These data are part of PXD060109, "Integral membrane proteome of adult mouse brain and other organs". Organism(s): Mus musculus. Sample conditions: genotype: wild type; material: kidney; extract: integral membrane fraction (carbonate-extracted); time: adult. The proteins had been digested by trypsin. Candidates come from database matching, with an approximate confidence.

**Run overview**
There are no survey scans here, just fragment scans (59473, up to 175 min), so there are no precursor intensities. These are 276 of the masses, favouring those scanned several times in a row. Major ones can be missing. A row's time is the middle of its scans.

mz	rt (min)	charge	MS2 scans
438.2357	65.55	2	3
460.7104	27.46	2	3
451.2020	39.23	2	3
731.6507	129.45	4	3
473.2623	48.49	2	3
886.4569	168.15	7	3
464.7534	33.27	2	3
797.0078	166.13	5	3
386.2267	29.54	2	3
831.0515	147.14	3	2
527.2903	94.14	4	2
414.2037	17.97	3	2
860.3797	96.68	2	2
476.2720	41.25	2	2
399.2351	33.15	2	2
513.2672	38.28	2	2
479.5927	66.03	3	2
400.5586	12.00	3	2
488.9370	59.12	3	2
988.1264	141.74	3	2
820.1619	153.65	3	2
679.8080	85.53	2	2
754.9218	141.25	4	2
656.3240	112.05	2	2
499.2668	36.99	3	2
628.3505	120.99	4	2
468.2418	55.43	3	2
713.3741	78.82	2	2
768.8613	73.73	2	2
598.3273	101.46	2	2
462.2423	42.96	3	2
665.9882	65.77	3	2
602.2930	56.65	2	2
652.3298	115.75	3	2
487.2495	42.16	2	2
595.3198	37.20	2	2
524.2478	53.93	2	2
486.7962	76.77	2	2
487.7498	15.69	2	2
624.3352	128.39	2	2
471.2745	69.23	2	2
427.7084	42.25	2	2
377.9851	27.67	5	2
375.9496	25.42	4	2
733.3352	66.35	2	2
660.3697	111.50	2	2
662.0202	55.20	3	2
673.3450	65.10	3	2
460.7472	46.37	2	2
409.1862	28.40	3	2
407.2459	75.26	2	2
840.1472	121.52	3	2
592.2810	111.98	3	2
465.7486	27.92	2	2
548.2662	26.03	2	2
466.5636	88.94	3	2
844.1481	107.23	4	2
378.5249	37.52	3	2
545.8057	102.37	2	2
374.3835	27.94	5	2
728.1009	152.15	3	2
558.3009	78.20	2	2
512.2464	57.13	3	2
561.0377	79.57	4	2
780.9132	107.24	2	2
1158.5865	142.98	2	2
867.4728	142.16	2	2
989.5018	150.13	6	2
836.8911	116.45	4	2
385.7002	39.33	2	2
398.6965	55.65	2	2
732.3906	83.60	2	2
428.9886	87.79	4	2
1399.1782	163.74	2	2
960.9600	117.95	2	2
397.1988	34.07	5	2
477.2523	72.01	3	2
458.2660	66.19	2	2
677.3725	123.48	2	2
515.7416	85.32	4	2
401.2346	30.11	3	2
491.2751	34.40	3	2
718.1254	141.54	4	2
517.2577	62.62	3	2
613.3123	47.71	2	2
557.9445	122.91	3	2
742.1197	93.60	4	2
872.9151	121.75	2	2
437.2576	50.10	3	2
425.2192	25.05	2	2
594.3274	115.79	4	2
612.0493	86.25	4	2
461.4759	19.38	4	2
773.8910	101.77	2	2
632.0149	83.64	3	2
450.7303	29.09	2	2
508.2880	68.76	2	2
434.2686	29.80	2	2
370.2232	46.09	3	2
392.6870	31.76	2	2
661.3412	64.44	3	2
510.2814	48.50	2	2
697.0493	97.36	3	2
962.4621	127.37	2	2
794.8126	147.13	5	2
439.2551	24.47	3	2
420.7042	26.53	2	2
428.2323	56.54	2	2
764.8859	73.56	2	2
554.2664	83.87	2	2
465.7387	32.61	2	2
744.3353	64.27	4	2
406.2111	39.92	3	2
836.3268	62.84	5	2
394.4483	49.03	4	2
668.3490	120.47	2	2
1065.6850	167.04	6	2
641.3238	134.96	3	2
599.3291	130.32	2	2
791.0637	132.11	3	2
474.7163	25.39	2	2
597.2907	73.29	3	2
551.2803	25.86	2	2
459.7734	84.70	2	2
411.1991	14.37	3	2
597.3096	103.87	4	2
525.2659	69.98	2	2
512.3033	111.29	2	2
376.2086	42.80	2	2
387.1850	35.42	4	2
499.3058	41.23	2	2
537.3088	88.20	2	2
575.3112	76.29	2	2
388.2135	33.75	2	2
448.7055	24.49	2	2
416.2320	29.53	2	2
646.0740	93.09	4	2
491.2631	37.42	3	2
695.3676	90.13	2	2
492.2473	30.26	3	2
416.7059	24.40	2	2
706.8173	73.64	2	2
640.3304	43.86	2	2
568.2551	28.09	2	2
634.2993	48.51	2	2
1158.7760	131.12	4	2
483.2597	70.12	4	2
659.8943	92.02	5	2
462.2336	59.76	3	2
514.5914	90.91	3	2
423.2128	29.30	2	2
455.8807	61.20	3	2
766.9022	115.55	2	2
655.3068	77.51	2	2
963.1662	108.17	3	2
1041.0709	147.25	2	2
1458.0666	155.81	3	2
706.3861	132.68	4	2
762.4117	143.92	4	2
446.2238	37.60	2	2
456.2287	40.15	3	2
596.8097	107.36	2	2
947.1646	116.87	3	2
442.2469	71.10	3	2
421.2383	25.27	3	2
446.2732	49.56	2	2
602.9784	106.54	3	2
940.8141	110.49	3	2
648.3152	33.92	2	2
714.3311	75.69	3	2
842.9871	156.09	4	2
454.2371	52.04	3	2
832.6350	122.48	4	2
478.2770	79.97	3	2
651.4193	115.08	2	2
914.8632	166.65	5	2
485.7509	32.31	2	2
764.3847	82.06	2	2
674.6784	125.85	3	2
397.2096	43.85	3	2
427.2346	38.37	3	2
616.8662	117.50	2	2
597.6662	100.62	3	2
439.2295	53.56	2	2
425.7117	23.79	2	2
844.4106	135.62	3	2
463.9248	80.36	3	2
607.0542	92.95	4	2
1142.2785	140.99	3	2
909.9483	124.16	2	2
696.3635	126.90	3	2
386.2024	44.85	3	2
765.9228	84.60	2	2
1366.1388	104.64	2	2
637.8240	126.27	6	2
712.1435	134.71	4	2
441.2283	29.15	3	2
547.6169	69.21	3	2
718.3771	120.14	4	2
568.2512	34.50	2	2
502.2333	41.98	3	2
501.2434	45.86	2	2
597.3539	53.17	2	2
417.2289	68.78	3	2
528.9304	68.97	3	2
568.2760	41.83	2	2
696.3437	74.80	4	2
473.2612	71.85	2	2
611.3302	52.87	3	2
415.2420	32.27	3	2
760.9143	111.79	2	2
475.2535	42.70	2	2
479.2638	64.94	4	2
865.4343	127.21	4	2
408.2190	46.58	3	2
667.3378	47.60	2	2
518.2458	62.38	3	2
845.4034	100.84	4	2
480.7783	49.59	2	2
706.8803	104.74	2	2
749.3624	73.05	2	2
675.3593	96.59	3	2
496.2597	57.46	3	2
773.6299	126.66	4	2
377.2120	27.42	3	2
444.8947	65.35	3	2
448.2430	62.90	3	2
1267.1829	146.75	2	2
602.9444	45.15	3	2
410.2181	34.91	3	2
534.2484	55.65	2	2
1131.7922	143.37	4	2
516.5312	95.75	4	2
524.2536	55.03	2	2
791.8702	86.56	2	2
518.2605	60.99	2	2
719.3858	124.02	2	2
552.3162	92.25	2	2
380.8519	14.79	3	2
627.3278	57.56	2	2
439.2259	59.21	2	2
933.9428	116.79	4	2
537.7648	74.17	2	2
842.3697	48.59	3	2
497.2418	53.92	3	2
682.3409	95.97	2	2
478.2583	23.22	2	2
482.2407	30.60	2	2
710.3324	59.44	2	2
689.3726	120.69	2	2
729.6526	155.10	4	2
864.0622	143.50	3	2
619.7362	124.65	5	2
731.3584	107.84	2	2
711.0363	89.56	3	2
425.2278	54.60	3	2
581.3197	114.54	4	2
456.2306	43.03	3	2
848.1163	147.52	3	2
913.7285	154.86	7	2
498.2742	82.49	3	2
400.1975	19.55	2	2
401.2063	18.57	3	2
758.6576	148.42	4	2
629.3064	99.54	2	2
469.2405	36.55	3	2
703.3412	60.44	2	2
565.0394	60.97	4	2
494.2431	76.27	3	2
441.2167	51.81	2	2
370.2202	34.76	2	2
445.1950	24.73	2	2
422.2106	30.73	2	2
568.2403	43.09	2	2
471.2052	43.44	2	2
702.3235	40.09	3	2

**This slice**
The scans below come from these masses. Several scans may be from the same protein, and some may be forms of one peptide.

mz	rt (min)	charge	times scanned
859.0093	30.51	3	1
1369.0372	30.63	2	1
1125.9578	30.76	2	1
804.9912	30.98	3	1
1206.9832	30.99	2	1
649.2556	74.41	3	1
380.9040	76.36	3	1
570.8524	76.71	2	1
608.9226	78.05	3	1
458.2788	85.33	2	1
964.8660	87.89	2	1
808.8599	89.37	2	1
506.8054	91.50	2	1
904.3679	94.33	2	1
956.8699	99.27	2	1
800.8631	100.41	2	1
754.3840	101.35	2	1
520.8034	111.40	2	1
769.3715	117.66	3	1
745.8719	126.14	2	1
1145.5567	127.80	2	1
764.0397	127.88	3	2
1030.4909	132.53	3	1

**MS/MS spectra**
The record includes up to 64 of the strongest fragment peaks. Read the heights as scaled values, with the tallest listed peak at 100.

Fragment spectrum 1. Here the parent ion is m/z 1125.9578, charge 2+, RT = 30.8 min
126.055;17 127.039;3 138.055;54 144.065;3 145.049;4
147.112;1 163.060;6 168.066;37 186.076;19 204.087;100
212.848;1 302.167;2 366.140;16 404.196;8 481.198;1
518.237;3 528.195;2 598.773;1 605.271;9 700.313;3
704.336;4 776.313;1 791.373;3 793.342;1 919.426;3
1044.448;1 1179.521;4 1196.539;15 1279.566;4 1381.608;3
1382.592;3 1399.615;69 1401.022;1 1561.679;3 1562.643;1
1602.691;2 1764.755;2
Likeliest peptide: YN[+1054.3700]QSVSNPC[+57.0215]K
Confidence: 0.90
Ion assignments:
- y1, 147.112
- y3, 404.196
- y4, 518.237
- y5, 605.271
- y6, 704.336
- y7, 791.373
- y8, 919.426
- b7, 793.342
- b7-NH3, 776.313
- oxonium HexNAc fragment, 138.055
- oxonium HexNAc fragment, 144.065
- oxonium HexNAc-2H2O, 168.066
- oxonium HexNAc-H2O, 186.076
- oxonium HexNAc, 204.087
- oxonium HexHexNAc, 366.140
- oxonium Hex2HexNAc, 528.195
- Y0^2, 598.773
- Y1^2, 700.313
- Y0, 1196.539
- Y1, 1399.615
- Y2, 1602.691
- Y3, 1764.755

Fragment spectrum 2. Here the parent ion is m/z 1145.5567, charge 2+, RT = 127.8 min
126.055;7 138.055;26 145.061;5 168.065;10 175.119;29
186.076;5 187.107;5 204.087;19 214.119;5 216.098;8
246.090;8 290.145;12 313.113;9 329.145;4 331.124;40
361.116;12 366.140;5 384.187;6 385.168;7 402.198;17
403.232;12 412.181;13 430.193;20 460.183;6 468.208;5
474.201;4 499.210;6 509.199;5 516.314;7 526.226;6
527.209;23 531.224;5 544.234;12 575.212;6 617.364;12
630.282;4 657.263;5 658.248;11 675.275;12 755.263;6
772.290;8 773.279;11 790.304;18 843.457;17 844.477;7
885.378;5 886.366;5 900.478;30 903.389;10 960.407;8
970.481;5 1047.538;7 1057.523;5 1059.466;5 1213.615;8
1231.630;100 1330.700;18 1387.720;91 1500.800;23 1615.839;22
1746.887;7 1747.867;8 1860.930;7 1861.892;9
Likeliest peptide: SGADVNMDIGVSPFGPETIIDR
Confidence: 0.99
Ion assignments:
- y1, 175.119
- y2, 290.145
- y3, 403.232
- y4, 516.314
- y5, 617.364
- y7, 843.457
- y8, 900.478
- y9, 1047.538
- y11, 1231.630
- y12, 1330.700
- y13, 1387.720
- y14, 1500.800
- y15, 1615.839
- y16, 1746.887
- y17, 1860.930
- b2, 145.061
- b3, 216.098
- b4, 331.124
- b5, 430.193
- b6, 544.234
- b7, 675.275
- b8, 790.304
- b9, 903.389
- b10, 960.407
- b11, 1059.466
- y11-H2O, 1213.615
- b4-H2O, 313.113
- b5-H2O, 412.181
- b6-H2O, 526.226
- b6-NH3, 527.209
- b7-H2O, 657.263
- b7-NH3, 658.248
- b8-H2O, 772.290
- b8-NH3, 773.279
- b9-H2O, 885.378
- b9-NH3, 886.366
- a5, 402.198
- VS internal, 187.107
- VN internal, 214.119
- NM internal, 246.090
- DVN internal, 329.145
- NMD internal, 361.116
- GPET internal, 385.168
- DVNM internal, 460.183
- NMDI internal, 474.201

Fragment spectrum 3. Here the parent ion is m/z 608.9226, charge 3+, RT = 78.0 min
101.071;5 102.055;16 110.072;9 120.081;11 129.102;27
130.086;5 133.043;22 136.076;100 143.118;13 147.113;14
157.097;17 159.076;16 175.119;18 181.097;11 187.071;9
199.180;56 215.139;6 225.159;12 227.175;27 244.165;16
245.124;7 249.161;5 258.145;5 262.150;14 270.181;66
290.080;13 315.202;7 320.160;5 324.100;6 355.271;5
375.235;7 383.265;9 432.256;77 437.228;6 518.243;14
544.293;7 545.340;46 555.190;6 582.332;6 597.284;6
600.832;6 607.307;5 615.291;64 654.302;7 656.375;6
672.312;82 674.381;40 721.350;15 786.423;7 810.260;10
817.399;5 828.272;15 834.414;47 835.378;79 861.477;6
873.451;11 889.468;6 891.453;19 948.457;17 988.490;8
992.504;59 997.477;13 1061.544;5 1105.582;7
Likeliest peptide: C[+57.0215]SSGYSGEYC[+57.0215]EIGLSR
Confidence: 0.99
Ion assignments:
- y1, 175.119
- y2, 262.150
- y3, 375.235
- y4, 432.256
- y5, 545.340
- y6, 674.381
- y7, 834.414
- y8, 997.477
- b5, 555.190
- y2-NH3, 245.124
- y6-H2O, 656.375
- a1, 133.043
- GLS internal, 258.145
- imm E, 102.055
- imm Y, 136.076
Likely also present: GVLLYGPPGC[+57.0215]GK (2+), giving y1 147.113, b2 157.097, b3 270.181, b4 383.265, y6 615.291, y7 672.312, y8 835.378, y9 948.457, y10 1061.544

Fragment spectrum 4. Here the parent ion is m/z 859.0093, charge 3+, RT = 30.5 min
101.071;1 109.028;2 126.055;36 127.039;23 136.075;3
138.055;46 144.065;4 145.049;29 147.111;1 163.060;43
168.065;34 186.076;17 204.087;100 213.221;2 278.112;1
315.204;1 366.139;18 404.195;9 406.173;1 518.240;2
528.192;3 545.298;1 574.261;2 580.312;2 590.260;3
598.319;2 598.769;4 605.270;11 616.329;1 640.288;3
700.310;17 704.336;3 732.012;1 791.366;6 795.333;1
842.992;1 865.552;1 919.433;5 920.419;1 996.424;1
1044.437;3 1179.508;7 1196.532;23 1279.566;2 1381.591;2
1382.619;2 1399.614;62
Likeliest peptide: YN[+1378.4757]QSVSNPC[+57.0215]K
Confidence: 0.90
Ion assignments:
- y1, 147.111
- y3, 404.195
- y4, 518.240
- y5, 605.270
- y6, 704.336
- y7, 791.366
- y8, 919.433
- b2, 278.112
- b3, 406.173
- b5-H2O, 574.261
- oxonium HexNAc fragment, 138.055
- oxonium HexNAc fragment, 144.065
- oxonium HexNAc-2H2O, 168.065
- oxonium HexNAc-H2O, 186.076
- oxonium HexNAc, 204.087
- oxonium HexHexNAc, 366.139
- oxonium Hex2HexNAc, 528.192
- Y0^2, 598.769
- Y1^2, 700.310
- Y0, 1196.532
- Y1, 1399.614
- imm Q, 101.071
- imm Y, 136.075

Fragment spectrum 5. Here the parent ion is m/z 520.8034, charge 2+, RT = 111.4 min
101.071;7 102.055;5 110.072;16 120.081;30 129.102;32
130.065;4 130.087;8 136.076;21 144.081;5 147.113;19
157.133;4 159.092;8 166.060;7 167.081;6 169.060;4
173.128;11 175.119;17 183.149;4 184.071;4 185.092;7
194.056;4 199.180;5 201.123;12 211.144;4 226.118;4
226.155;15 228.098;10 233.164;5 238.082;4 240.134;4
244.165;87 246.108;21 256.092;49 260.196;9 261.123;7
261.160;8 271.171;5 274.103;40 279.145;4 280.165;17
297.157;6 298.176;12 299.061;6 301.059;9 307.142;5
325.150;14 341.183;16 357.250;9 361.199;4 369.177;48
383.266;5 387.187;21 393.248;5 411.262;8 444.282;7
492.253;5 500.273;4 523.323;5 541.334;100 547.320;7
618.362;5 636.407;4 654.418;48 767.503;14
Likeliest peptide: [+27.9949]-TGSLLPSLPK
Confidence: 0.90
Ion assignments:
- y1, 147.113
- y2, 244.165
- y3, 357.250
- y4, 444.282
- y5, 541.334
- y5^2, 271.171
- y6, 654.418
- y7, 767.503
- b3, 274.103
- b4, 387.187
- b5, 500.273
- y1-H2O, 129.102
- y1-NH3, 130.087
- y2-H2O, 226.155
- y5-H2O, 523.323
- y6-H2O, 636.407
- b2-H2O, 169.060
- b3-H2O, 256.092
- b4-H2O, 369.177
- a1, 102.055
- a3, 246.108
- PS-H2O internal, 167.081
- SL-CO internal, 173.128
- LP-CO internal, 183.149
- PS internal, 185.092
- SL internal, 201.123
- LP internal, 211.144
- LPS-H2O internal, 280.165
- LPS internal, 298.176
- SLLP internal, 411.262

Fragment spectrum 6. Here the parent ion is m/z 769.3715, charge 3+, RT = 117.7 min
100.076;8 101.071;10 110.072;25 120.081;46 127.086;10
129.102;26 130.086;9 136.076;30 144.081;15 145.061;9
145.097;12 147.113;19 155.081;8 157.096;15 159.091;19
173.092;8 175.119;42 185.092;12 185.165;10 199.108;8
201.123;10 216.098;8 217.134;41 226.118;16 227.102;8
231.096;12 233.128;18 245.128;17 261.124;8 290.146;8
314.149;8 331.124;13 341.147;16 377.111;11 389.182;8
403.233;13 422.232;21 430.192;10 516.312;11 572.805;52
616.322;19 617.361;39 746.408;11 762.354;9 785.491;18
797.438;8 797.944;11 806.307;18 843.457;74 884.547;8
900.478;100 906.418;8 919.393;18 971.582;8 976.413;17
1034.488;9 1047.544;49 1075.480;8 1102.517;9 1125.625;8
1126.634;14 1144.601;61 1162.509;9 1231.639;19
Compared with scan 2, the neutral mass is about 15.99 Da heavier. Shared peaks include scan 2's y2, y3, y4, y5, y7, y8, y9 and y11. Moved by the same mass: scan 2's b8 to 806.307, b9 to 919.393, b10 to 976.413, b11 to 1075.480.
Likeliest peptide: SGADVNM[+15.9949]DIGVSPFGPETIIDR
Confidence: 0.99
Ion assignments:
- y1, 175.119
- y2, 290.146
- y3, 403.233
- y4, 516.312
- y5, 617.361
- y6, 746.408
- y7, 843.457
- y7^2, 422.232
- y8, 900.478
- y9, 1047.544
- y10, 1144.601
- y10^2, 572.805
- y11, 1231.639
- y11^2, 616.322
- b2, 145.061
- b3, 216.098
- b4, 331.124
- b5, 430.192
- b8, 806.307
- b9, 919.393
- b10, 976.413
- b11, 1075.480
- b12, 1162.509
- GP-CO internal, 127.086
- GV-CO internal, 129.102
- GP internal, 155.081
- GV internal, 157.096
- SP internal, 185.092
- PE-CO internal, 199.108
- PF-CO internal, 217.134
- PE internal, 227.102
- ET internal, 231.096
- PF internal, 245.128
- NM[+15.9949]D internal, 377.111
- SPFG internal, 389.182
- imm F, 120.081

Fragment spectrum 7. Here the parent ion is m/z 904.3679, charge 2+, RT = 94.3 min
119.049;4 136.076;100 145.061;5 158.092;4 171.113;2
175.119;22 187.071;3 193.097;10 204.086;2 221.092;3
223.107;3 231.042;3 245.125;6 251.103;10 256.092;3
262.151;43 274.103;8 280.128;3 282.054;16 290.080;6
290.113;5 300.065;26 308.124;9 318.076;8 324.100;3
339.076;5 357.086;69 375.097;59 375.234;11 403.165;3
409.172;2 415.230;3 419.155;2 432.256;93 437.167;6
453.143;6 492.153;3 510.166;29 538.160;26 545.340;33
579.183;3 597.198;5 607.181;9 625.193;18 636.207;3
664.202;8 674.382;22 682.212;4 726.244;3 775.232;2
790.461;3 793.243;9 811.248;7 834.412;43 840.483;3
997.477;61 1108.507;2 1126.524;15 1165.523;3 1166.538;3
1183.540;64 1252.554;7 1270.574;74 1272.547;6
Compared with scan 3, the neutral mass is about 17.02 Da lighter. Shared peaks include that scan's y1, y2, y3, y4, y5, y6, y7 and y8. Shifted by that mass: scan 3's b5 to 538.160.
Likeliest peptide: C[+39.9949]SSGYSGEYC[+57.0215]EIGLSR
Confidence: 0.75
Ion assignments:
- y1, 175.119
- y2, 262.151
- y3, 375.234
- y4, 432.256
- y5, 545.340
- y6, 674.382
- y7, 834.412
- y8, 997.477
- y9, 1126.524
- y10, 1183.540
- y11, 1270.574
- b2, 231.042
- b3, 318.076
- b4, 375.097
- b5, 538.160
- b6, 625.193
- b7, 682.212
- b8, 811.248
- y1-NH3, 158.092
- y2-NH3, 245.125
- y4-NH3, 415.230
- y9-H2O, 1108.507
- y10-H2O, 1165.523
- y11-H2O, 1252.554
- b3-H2O, 300.065
- b4-H2O, 357.086
- b6-H2O, 607.181
- b7-H2O, 664.202
- b8-H2O, 793.243
- a3, 290.080
- a5, 510.166
- a6, 597.198
- SG internal, 145.061
- IG internal, 171.113
- GE internal, 187.071
- GY-CO internal, 193.097
- GY internal, 221.092
- YS-CO internal, 223.107
- YS internal, 251.103
- SGE-H2O internal, 256.092
- SGE internal, 274.103
- SGY-H2O internal, 290.113
- SGY internal, 308.124
- YC[+57.0215] internal, 324.100
- C[+57.0215]EI internal, 403.165
- YSGE internal, 437.167
- EYC[+57.0215] internal, 453.143
- imm Y, 136.076

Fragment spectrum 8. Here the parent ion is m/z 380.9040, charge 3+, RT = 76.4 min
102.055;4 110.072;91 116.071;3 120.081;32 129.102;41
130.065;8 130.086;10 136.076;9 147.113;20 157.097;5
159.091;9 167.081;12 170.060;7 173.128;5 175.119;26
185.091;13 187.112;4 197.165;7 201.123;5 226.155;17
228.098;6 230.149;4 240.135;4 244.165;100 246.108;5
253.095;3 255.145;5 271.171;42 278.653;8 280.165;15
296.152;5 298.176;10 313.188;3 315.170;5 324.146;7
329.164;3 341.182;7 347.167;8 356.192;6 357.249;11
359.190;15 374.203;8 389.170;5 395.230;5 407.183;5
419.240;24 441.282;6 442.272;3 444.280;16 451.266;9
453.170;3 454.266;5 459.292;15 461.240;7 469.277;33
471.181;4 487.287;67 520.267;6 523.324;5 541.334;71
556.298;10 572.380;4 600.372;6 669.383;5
Relative to scan 5, this peptide measures about 100.10 Da heavier. The peaks in common include that scan's y1, y2, y3, y4, y5 and y5^2. Shifted by that mass: that scan's b3 to 374.203 (b4 here), b4 to 487.287 (b5 here), b5 to 600.372 (b6 here).
Likeliest peptide: KTGSLLPSLPK
Confidence: 0.99
Ion assignments:
- y1, 147.113
- y2, 244.165
- y3, 357.249
- y4, 444.280
- y5, 541.334
- y5^2, 271.171
- b2, 230.149
- b4, 374.203
- b5, 487.287
- b6, 600.372
- y1-H2O, 129.102
- y1-NH3, 130.086
- y2-H2O, 226.155
- y5-H2O, 523.324
- b4-H2O, 356.192
- b5-H2O, 469.277
- a5, 459.292
- a6, 572.380
- PS-CO internal, 157.097
- PS-H2O internal, 167.081
- SL-CO internal, 173.128
- PS internal, 185.091
- SL internal, 201.123
- TGS-H2O internal, 228.098
- TGS internal, 246.108
- LPS-H2O internal, 280.165
- LPS internal, 298.176
- TGSL internal, 359.190
- PSLP internal, 395.230

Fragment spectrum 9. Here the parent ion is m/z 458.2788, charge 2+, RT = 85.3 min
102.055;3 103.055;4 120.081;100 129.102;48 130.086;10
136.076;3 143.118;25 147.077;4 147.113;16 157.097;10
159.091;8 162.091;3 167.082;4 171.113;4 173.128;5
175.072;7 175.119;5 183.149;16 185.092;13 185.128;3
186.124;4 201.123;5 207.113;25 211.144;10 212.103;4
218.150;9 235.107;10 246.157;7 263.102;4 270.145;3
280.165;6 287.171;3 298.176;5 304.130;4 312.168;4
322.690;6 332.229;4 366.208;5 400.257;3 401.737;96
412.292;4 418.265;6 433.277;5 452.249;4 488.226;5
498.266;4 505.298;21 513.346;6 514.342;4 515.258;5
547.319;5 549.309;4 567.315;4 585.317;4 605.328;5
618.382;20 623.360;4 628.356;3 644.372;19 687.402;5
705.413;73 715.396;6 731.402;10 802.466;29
Likeliest peptide: LPSLSSLAK
Confidence: 0.99
Ion assignments:
- y1, 147.113
- y2, 218.150
- y4, 418.265
- y5, 505.298
- y6, 618.382
- y7, 705.413
- y8, 802.466
- y8^2, 401.737
- b2, 211.144
- b3, 298.176
- y1-H2O, 129.102
- y1-NH3, 130.086
- y2-NH3, 201.123
- y4-H2O, 400.257
- y7-H2O, 687.402
- b3-H2O, 280.165
- b6-H2O, 567.315
- a2, 183.149
- SS-CO internal, 147.077
- PS-CO internal, 157.097
- PS-H2O internal, 167.082
- SS internal, 175.072
- PS internal, 185.092
- LA internal, 185.128

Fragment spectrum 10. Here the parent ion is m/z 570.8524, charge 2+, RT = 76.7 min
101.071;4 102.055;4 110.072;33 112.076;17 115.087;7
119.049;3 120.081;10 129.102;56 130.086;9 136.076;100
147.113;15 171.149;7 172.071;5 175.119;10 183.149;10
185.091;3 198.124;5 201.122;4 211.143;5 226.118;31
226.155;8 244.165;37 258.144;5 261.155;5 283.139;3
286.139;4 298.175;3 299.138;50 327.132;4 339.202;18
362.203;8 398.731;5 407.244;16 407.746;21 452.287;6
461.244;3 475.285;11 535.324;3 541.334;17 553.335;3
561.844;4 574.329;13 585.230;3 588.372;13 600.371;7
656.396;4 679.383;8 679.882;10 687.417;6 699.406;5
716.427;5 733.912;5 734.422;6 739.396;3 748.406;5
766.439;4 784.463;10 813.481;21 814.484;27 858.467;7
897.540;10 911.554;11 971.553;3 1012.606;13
Same neutral mass as scan 8, in a different charge state and at about the same time. Recurring here: scan 8's b6, y1, y2 and y5.
Likeliest peptide: KTGSLLPSLPK
Confidence: 0.99
Ion assignments:
- y1, 147.113
- y2, 244.165
- y5, 541.334
- y9, 911.554
- y10, 1012.606
- b6, 600.371
- b8, 784.463
- b9, 897.540
- y1-H2O, 129.102
- y1-NH3, 130.086
- y2-H2O, 226.155
- b8-H2O, 766.439
- prec-H2O^2, 561.844

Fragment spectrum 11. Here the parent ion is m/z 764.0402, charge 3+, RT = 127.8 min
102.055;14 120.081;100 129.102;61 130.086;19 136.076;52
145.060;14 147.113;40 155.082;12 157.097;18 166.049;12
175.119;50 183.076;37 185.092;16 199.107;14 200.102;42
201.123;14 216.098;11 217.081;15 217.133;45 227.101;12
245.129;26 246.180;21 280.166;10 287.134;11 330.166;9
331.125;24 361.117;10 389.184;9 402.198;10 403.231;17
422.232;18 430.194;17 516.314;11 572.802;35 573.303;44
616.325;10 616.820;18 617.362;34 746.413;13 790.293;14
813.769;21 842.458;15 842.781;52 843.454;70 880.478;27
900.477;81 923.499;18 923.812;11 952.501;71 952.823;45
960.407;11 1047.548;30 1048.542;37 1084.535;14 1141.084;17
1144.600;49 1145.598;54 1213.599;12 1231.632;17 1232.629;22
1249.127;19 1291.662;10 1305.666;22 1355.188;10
The same neutral mass as scan 2, in a different charge state and at about the same time. The peaks in common include scan 2's y1, y3, y4, y5, y7, y8, y9 and y11.
Likeliest peptide: SGADVNMDIGVSPFGPETIIDR
Confidence: 0.99
Ion assignments:
- y1, 175.119
- y3, 403.231
- y4, 516.314
- y5, 617.362
- y7, 843.454
- y7^2, 422.232
- y8, 900.477
- y9, 1047.548
- y10, 1144.600
- y10^2, 572.802
- y11, 1231.632
- y11^2, 616.325
- b2, 145.060
- b3, 216.098
- b4, 331.125
- b5, 430.194
- b10, 960.407
- a5, 402.198
- NMD internal, 361.117
- SPFG internal, 389.184
- imm E, 102.055
- imm F, 120.081
- y10^2 iso1, 573.303
- y9 iso1, 1048.542
- y10 iso1, 1145.598
- y11 iso1, 1232.629

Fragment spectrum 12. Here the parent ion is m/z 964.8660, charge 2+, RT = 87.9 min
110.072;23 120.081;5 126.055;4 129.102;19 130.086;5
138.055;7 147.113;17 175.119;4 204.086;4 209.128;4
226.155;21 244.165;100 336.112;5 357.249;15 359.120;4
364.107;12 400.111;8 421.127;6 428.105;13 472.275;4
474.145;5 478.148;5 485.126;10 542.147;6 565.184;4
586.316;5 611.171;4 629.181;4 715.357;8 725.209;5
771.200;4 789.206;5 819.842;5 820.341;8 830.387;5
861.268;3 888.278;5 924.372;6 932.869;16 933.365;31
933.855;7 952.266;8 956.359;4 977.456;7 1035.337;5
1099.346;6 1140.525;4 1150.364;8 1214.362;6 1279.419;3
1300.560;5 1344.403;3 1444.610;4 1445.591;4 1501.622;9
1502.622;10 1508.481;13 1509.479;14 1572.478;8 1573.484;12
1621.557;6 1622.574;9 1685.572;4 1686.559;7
Likeliest peptide: C[+39.9949]M[+15.9949]HGGSC[+57.0215]YFDENDLPK
Confidence: 0.90
Ion assignments:
- y1, 147.113
- y2, 244.165
- y3, 357.249
- y4, 472.275
- y5, 586.316
- y6, 715.357
- y7, 830.387
- y8, 977.456
- y9, 1140.525
- y10, 1300.560
- y12, 1444.610
- y13, 1501.622
- y14^2, 819.842
- b3, 428.105
- b4, 485.126
- b5, 542.147
- b6, 629.181
- b7, 789.206
- b8, 952.266
- b9, 1099.346
- b10, 1214.362
- b13, 1572.478
- b14, 1685.572
- y1-H2O, 129.102
- y1-NH3, 130.086
- y2-H2O, 226.155
- b3-CH4SO, 364.107
- b4-CH4SO, 421.127
- b5-CH4SO, 478.148
- b6-CH4SO, 565.184
- b6-H2O, 611.171
- b7-CH4SO, 725.209
- b7-H2O, 771.200
- b8-CH4SO, 888.278
- b9-CH4SO, 1035.337
- b10-CH4SO, 1150.364
- b11-CH4SO, 1279.419
- b13-CH4SO, 1508.481
- b14-CH4SO, 1621.557
- a3, 400.111
- prec-CH4SO^2, 932.869
- prec-NH3^2, 956.359
- DEN internal, 359.120
- DEND internal, 474.145
- imm H, 110.072
- imm F, 120.081
- y14^2 iso1, 820.341
- prec-CH4SO^2 iso1, 933.365
- y13 iso1, 1502.622
- b13-CH4SO iso1, 1509.479
- b13 iso1, 1573.484
- b14-CH4SO iso1, 1622.574

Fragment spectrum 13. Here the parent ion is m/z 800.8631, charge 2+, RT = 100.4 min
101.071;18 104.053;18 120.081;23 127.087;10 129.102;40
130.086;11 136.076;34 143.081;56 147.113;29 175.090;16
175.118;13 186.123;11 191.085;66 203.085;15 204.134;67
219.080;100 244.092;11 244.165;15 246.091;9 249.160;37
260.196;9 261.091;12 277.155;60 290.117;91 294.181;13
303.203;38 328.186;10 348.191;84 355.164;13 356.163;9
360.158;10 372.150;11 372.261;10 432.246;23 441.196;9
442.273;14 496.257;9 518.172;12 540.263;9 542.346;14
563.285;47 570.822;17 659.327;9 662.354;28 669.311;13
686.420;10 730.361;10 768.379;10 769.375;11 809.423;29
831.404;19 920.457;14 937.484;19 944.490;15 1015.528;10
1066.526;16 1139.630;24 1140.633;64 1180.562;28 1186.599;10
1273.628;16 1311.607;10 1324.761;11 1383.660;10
Likeliest peptide: SMAMNEQFVMEVGK
Confidence: 0.99
Ion assignments:
- y1, 147.113
- y2, 204.134
- y3, 303.203
- y4, 432.246
- y5, 563.285
- y6, 662.354
- y7, 809.423
- y8, 937.484
- y9, 1066.526
- y10, 1180.562
- y11, 1311.607
- b2, 219.080
- b3, 290.117
- y1-H2O, 129.102
- y1-NH3, 130.086
- y2-H2O, 186.123
- y8-NH3, 920.457
- b5-NH3, 518.172
- a2, 191.085
- MA-CO internal, 175.090
- MA internal, 203.085
- NE internal, 244.092
- MN internal, 246.091
- ME internal, 261.091
- VME internal, 360.158
- NEQ internal, 372.150
- imm Q, 101.071
- imm M, 104.053
- imm F, 120.081

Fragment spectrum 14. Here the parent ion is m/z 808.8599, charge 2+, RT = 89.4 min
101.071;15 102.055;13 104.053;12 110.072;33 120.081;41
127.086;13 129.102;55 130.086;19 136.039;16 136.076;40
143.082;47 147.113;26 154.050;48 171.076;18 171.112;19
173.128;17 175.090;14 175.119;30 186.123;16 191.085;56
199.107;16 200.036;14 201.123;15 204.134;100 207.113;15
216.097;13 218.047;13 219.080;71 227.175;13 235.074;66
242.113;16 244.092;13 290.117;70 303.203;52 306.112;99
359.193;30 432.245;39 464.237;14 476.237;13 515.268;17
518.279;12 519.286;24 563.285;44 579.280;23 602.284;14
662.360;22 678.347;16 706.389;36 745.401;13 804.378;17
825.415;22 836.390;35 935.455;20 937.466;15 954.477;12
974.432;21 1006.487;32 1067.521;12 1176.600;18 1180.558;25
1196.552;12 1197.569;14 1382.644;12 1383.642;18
Relative to scan 13, this peptide measures about 15.99 Da heavier. The peaks in common include scan 13's y1, y2, y3, y4, y5, y6 and y10. Shifted by that mass: scan 13's b2 to 235.074, b3 to 306.112.
Likeliest peptide: SM[+15.9949]AMNEQFVMEVGK
Confidence: 0.90
Ion assignments:
- y1, 147.113
- y2, 204.134
- y3, 303.203
- y4, 432.245
- y5, 563.285
- y6, 662.360
- y10, 1180.558
- y12, 1382.644
- b2, 235.074
- b3, 306.112
- y1-H2O, 129.102
- y1-NH3, 130.086
- y2-H2O, 186.123
- b2-CH4SO, 171.076
- b3-CH4SO, 242.113
- imm Q, 101.071
- imm E, 102.055
- imm M, 104.053
- imm F, 120.081
- y12 iso1, 1383.642

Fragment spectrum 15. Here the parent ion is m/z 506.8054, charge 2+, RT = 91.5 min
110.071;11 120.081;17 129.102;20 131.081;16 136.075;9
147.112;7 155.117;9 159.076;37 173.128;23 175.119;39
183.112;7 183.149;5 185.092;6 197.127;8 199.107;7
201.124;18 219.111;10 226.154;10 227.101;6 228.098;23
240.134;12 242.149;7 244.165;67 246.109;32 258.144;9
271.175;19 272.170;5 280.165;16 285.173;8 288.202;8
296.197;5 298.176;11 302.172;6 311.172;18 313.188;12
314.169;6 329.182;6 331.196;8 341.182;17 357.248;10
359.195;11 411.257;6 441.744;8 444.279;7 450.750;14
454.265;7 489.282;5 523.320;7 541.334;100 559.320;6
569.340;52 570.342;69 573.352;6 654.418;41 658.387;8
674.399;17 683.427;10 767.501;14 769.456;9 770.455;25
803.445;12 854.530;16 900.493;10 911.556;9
Compared with scan 5, the neutral mass is about 28.00 Da lighter. The peaks in common include scan 5's y1, y2, y3, y4, y5, y5^2, y6 and y7. Moved by the same mass: scan 5's b3 to 246.109, b4 to 359.195.
Likeliest peptide: TGSLLPSLPK
Confidence: 0.99
Ion assignments:
- y1, 147.112
- y2, 244.165
- y3, 357.248
- y4, 444.279
- y5, 541.334
- y5^2, 271.175
- y6, 654.418
- y7, 767.501
- y8, 854.530
- y9, 911.556
- b2, 159.076
- b3, 246.109
- b4, 359.195
- b8, 769.456
- y1-H2O, 129.102
- y2-H2O, 226.154
- y5-H2O, 523.320
- b3-H2O, 228.098
- b4-H2O, 341.182
- b5-H2O, 454.265
- a2, 131.081
- a4, 331.196
- SL-CO internal, 173.128
- SL-H2O internal, 183.112
- PS internal, 185.092
- SL internal, 201.124
- GSL-H2O internal, 240.134
- GSL internal, 258.144
- LPS-H2O internal, 280.165
- LPS internal, 298.176
- SLLP internal, 411.257

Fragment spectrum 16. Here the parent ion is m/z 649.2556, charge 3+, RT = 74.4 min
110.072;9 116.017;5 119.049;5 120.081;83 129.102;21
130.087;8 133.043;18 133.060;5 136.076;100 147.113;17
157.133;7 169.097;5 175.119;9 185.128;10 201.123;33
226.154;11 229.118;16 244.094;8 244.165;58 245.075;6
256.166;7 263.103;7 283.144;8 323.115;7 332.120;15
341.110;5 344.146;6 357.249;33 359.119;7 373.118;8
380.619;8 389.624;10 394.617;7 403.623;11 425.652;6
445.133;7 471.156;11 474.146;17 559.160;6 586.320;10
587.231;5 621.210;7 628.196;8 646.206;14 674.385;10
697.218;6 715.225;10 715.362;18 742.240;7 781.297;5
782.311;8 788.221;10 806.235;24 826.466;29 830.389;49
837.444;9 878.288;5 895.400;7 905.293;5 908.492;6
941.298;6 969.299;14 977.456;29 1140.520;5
Compared with scan 12, this peptide measures about 17.03 Da heavier. Recurring here: scan 12's y1, y2, y3, y5, y6, y7, y8 and y9. Moved by the same mass: that scan's b3 to 445.133, b6 to 646.206, b7 to 806.235, b8 to 969.299.
Likeliest peptide: C[+57.0215]M[+15.9949]HGGSC[+57.0215]YFDENDLPK
Confidence: 0.99
Ion assignments:
- y1, 147.113
- y2, 244.165
- y3, 357.249
- y5, 586.320
- y6, 715.362
- y7, 830.389
- y8, 977.456
- y9, 1140.520
- b3, 445.133
- b6, 646.206
- b7, 806.235
- b7^2, 403.623
- b8, 969.299
- y1-H2O, 129.102
- y1-NH3, 130.087
- y2-H2O, 226.154
- b6-H2O, 628.196
- b7-CH4SO, 742.240
- b7-H2O, 788.221
- b7-H2O^2, 394.617
- a1, 133.043
- DL-CO internal, 201.123
- DL internal, 229.118
- EN internal, 244.094
- DE internal, 245.075
- FD internal, 263.103
- DEN-H2O internal, 341.110
- DEN internal, 359.119
- DEND internal, 474.146
- imm H, 110.072
- imm F, 120.081
- imm Y, 136.076

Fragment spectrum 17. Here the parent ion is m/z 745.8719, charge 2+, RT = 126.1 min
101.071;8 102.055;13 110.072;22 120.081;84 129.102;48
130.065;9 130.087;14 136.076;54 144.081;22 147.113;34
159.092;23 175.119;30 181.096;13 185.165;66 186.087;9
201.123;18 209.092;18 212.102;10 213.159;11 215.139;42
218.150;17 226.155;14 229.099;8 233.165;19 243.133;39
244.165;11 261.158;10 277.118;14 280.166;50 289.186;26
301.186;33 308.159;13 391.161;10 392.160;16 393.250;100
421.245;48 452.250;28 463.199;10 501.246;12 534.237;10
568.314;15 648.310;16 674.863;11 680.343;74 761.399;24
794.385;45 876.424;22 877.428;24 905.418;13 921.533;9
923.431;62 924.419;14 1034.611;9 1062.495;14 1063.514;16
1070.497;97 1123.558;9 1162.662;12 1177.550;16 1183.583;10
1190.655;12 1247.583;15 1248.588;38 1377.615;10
Likeliest peptide: [-17.0265]-QPVIFENPMYAAK
Confidence: 0.99
Ion assignments:
- y1, 147.113
- y2, 218.150
- y3, 289.186
- y4, 452.250
- y6, 680.343
- y7, 794.385
- y8, 923.431
- y9, 1070.497
- y10, 1183.583
- b2, 209.092
- b3, 308.159
- b4, 421.245
- b5, 568.314
- y1-H2O, 129.102
- y1-NH3, 130.087
- y2-NH3, 201.123
- y8-H2O, 905.418
- a2, 181.096
- a3, 280.166
- a4, 393.250
- VI-CO internal, 185.165
- NP internal, 212.102
- VI internal, 213.159
- PM internal, 229.099
- IF-CO internal, 233.165
- IF internal, 261.158
- FE internal, 277.118
- FEN internal, 391.161
- PMYA internal, 463.199
- PMYAA internal, 534.237
- imm Q, 101.071
- imm E, 102.055
- imm F, 120.081
- imm Y, 136.076
Likely also present: IEANWDLFYYR (2+), giving y1 175.119, b2 243.133, y3 501.246, y4 648.310, y5 761.399, y6 876.424, y9 1247.583

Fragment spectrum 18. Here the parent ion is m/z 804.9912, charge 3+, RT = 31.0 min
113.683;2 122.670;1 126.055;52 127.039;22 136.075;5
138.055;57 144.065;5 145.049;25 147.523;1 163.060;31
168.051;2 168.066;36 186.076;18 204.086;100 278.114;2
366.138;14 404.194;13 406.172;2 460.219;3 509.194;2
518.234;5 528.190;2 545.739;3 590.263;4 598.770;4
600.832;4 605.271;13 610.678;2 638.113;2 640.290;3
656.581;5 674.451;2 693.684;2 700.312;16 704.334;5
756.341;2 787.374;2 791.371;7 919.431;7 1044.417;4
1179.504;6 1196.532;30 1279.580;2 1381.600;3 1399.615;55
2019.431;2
Likeliest peptide: YN[+1216.4229]QSVSNPC[+57.0215]K
Confidence: 0.90
Ion assignments:
- y3, 404.194
- y4, 518.234
- y5, 605.271
- y6, 704.334
- y7, 791.371
- y8, 919.431
- y8^2, 460.219
- b2, 278.114
- b3, 406.172
- oxonium HexNAc fragment, 138.055
- oxonium HexNAc fragment, 144.065
- oxonium HexNAc-2H2O, 168.066
- oxonium HexNAc-H2O, 186.076
- oxonium HexNAc, 204.086
- oxonium HexHexNAc, 366.138
- oxonium Hex2HexNAc, 528.190
- Y0^2, 598.770
- Y1^2, 700.312
- Y0, 1196.532
- Y1, 1399.615
- imm Y, 136.075

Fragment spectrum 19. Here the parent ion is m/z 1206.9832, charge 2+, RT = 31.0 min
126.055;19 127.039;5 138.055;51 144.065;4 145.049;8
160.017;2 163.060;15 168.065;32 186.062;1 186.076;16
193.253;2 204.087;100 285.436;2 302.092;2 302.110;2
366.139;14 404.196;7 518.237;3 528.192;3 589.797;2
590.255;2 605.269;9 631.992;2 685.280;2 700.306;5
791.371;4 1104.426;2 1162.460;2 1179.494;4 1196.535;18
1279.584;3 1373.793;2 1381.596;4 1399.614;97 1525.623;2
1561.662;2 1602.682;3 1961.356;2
Likeliest peptide: YN[+1216.4229]QSVSNPC[+57.0215]K
Confidence: 0.90
Ion assignments:
- y3, 404.196
- y4, 518.237
- y5, 605.269
- y7, 791.371
- oxonium HexNAc fragment, 138.055
- oxonium HexNAc fragment, 144.065
- oxonium HexNAc-2H2O, 168.065
- oxonium HexNAc-H2O, 186.076
- oxonium HexNAc, 204.087
- oxonium HexHexNAc, 366.139
- oxonium Hex2HexNAc, 528.192
- Y1^2, 700.306
- Y0, 1196.535
- Y1, 1399.614
- Y2, 1602.682

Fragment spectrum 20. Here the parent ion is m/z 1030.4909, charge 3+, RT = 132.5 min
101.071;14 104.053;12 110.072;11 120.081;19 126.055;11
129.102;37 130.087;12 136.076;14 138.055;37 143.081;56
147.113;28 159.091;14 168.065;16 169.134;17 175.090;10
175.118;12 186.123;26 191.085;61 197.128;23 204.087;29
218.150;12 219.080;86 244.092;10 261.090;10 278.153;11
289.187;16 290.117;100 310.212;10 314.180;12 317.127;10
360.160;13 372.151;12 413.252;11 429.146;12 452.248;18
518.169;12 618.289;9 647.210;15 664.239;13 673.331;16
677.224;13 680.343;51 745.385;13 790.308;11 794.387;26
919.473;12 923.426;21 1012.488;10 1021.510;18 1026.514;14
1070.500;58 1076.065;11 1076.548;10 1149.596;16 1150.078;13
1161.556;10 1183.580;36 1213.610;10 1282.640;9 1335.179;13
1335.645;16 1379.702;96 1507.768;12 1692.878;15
Against scan 13, the neutral mass is about 1488.74 Da heavier. Shared peaks include that scan's b2, b3 and y1. Moved by the same mass: that scan's y2 to 1692.878 (y15 here).
Likeliest peptide: SMAMNEQFVMEVGKQPVIFENPMYAAK
Confidence: 0.99
Ion assignments:
- y1, 147.113
- y2, 218.150
- y3, 289.187
- y4, 452.248
- y6, 680.343
- y7, 794.387
- y8, 923.426
- y9, 1070.500
- y10, 1183.580
- y11, 1282.640
- y12, 1379.702
- y13, 1507.768
- y15, 1692.878
- y18^2, 1026.514
- y19^2, 1076.065
- y20^2, 1149.596
- y21^2, 1213.610
- y23^2, 1335.179
- b2, 219.080
- b3, 290.117
- b6, 664.239
- y1-H2O, 129.102
- y1-NH3, 130.087
- y13-H2O^2, 745.385
- b5-NH3, 518.169
- b6-NH3, 647.210
- a2, 191.085
- AA internal, 143.081
- PV-CO internal, 169.134
- GK internal, 186.123
- PV internal, 197.128
- NE internal, 244.092
- ME internal, 261.090
- PVI internal, 310.212
- GKQ internal, 314.180
- AMN internal, 317.127
- VME internal, 360.160
- NEQ internal, 372.151
- VGKQ internal, 413.252
- imm Q, 101.071
- imm M, 104.053
- imm F, 120.081
- imm Y, 136.076

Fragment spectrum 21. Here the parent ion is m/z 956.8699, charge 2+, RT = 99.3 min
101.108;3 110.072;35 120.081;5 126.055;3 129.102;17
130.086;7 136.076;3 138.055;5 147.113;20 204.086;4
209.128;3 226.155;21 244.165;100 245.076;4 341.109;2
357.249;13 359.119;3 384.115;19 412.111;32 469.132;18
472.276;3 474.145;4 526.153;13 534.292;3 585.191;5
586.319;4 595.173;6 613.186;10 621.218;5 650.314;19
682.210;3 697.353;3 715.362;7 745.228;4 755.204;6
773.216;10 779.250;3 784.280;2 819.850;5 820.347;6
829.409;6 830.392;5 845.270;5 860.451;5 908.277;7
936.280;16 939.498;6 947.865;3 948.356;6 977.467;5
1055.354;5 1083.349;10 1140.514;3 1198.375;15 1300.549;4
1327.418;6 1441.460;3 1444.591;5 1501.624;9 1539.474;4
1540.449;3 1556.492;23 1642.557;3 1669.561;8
Compared with scan 12, the neutral mass is about 15.99 Da lighter. The peaks in common include scan 12's y5, y6, y7, y9, y10, y12, y13 and y14^2. Shifted by that mass: that scan's b3 to 412.111, b4 to 469.132, b5 to 526.153, b6 to 613.186, b7 to 773.216.
Likeliest peptide: C[+39.9949]MHGGSC[+57.0215]YFDENDLPK
Confidence: 0.75
Ion assignments:
- y1, 147.113
- y2, 244.165
- y3, 357.249
- y4, 472.276
- y5, 586.319
- y6, 715.362
- y7, 830.392
- y9, 1140.514
- y10, 1300.549
- y12, 1444.591
- y13, 1501.624
- y14^2, 819.850
- b3, 412.111
- b4, 469.132
- b5, 526.153
- b6, 613.186
- b7, 773.216
- b8, 936.280
- b9, 1083.349
- b10, 1198.375
- b11, 1327.418
- b12, 1441.460
- b13, 1556.492
- b14, 1669.561
- y1-H2O, 129.102
- y1-NH3, 130.086
- y2-H2O, 226.155
- y6-H2O, 697.353
- b6-H2O, 595.173
- b7-H2O, 755.204
- b13-NH3, 1539.474
- a3, 384.115
- a6, 585.191
- a9, 1055.354
- prec-H2O^2, 947.865
- prec-NH3^2, 948.356
- DE internal, 245.076
- DEN-H2O internal, 341.109
- DEN internal, 359.119
- DEND internal, 474.145
- imm K, 101.108
- imm H, 110.072
- imm F, 120.081
- imm Y, 136.076
- y14^2 iso1, 820.347

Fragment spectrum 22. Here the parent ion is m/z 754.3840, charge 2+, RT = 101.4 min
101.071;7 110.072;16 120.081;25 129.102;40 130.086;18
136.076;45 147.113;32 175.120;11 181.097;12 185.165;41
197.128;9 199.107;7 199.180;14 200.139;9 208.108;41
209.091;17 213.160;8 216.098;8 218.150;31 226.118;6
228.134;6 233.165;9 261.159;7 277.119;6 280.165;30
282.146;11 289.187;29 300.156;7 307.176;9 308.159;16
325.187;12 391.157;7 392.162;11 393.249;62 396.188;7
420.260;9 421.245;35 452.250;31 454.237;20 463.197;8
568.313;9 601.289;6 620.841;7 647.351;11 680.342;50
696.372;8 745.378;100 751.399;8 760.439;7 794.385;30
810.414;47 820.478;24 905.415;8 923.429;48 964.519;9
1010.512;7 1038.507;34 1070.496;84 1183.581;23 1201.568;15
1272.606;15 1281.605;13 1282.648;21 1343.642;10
Compared with scan 17, this peptide measures about 17.02 Da heavier. Recurring here: scan 17's y2, y3, y4, y6, y7, y8, y9 and y10. Shifted by that mass: that scan's b2 to 226.118, b3 to 325.187.
Likeliest peptide: QPVIFENPMYAAK
Confidence: 0.99
Ion assignments:
- y1, 147.113
- y2, 218.150
- y3, 289.187
- y4, 452.250
- y6, 680.342
- y7, 794.385
- y8, 923.429
- y9, 1070.496
- y10, 1183.581
- y11, 1282.648
- b2, 226.118
- b3, 325.187
- y1-H2O, 129.102
- y1-NH3, 130.086
- y2-H2O, 200.139
- y8-H2O, 905.415
- b2-H2O, 208.108
- b2-NH3, 209.091
- b3-H2O, 307.176
- b3-NH3, 308.159
- b4-H2O, 420.260
- b4-NH3, 421.245
- b5-NH3, 568.313
- b6-H2O, 696.372
- b7-H2O, 810.414
- b9-H2O, 1038.507
- b10-H2O, 1201.568
- b11-H2O, 1272.606
- b12-H2O, 1343.642
- a1, 101.071
- prec-H2O^2, 745.378
- VI-CO internal, 185.165
- PV internal, 197.128
- VI internal, 213.160
- IF-CO internal, 233.165
- IF internal, 261.159
- FE internal, 277.119
- PMY internal, 392.162
- imm F, 120.081
- imm Y, 136.076

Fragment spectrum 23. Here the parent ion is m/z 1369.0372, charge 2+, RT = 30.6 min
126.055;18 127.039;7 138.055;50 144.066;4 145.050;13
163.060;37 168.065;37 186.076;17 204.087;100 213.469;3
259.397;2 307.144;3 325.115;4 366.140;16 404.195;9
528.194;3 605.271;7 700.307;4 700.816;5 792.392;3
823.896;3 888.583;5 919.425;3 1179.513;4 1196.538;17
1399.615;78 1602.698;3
Likeliest peptide: YN[+1540.5285]QSVSNPC[+57.0215]K
Confidence: 0.90
Ion assignments:
- y2, 307.144
- y3, 404.195
- y5, 605.271
- y8, 919.425
- oxonium HexNAc fragment, 138.055
- oxonium HexNAc fragment, 144.066
- oxonium HexNAc-2H2O, 168.065
- oxonium HexNAc-H2O, 186.076
- oxonium HexNAc, 204.087
- oxonium HexHexNAc, 366.140
- oxonium Hex2HexNAc, 528.194
- Y1^2, 700.307
- Y0, 1196.538
- Y1, 1399.615
- Y2, 1602.698

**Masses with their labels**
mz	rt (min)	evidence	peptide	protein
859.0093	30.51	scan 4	YN[+1378.4757]QSVSNPC[+57.0215]K	Lrp2
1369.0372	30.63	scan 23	YN[+1540.5285]QSVSNPC[+57.0215]K	Lrp2
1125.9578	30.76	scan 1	YN[+1054.3700]QSVSNPC[+57.0215]K	Lrp2
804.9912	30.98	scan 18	YN[+1216.4229]QSVSNPC[+57.0215]K	Lrp2
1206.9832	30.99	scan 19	YN[+1216.4229]QSVSNPC[+57.0215]K	Lrp2
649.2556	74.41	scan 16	C[+57.0215]M[+15.9949]HGGSC[+57.0215]YFDENDLPK	Lrp2
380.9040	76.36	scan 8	KTGSLLPSLPK	Lrp2
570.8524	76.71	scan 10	KTGSLLPSLPK	Lrp2
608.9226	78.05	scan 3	C[+57.0215]SSGYSGEYC[+57.0215]EIGLSR	Lrp2
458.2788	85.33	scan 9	LPSLSSLAK	Lrp2
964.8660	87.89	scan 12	C[+39.9949]M[+15.9949]HGGSC[+57.0215]YFDENDLPK	Lrp2
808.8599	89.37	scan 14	SM[+15.9949]AMNEQFVMEVGK	Lrp2
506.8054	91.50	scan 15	TGSLLPSLPK	Lrp2
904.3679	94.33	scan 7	C[+39.9949]SSGYSGEYC[+57.0215]EIGLSR (uncertain)	Lrp2, if the peptide is right
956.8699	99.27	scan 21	C[+39.9949]MHGGSC[+57.0215]YFDENDLPK (uncertain)	Lrp2, if the peptide is right
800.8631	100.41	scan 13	SMAMNEQFVMEVGK	Lrp2
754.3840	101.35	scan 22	QPVIFENPMYAAK	Lrp2
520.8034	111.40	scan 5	[+27.9949]-TGSLLPSLPK	Lrp2
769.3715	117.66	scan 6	SGADVNM[+15.9949]DIGVSPFGPETIIDR	Lrp2
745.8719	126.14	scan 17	[-17.0265]-QPVIFENPMYAAK	Lrp2
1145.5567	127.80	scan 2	SGADVNMDIGVSPFGPETIIDR	Lrp2
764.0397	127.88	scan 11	SGADVNMDIGVSPFGPETIIDR	Lrp2
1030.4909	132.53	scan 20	SMAMNEQFVMEVGKQPVIFENPMYAAK	Lrp2

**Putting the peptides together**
- Scans 1, 2, 3, 4, 5, 6, 8, 9, 10, 11, 12, 13, 14, 15, 16, 17, 18, 19, 20, 22 and 23: 10 peptides of Low-density lipoprotein receptor-related protein 2 (Lrp2, A2ARV4). These scans cover residues 4328-4337, 4385-4400, 4403-4418, 4451-4470 and 4482-4530 of its 4660 residues. Scans 7 and 21 may belong here too.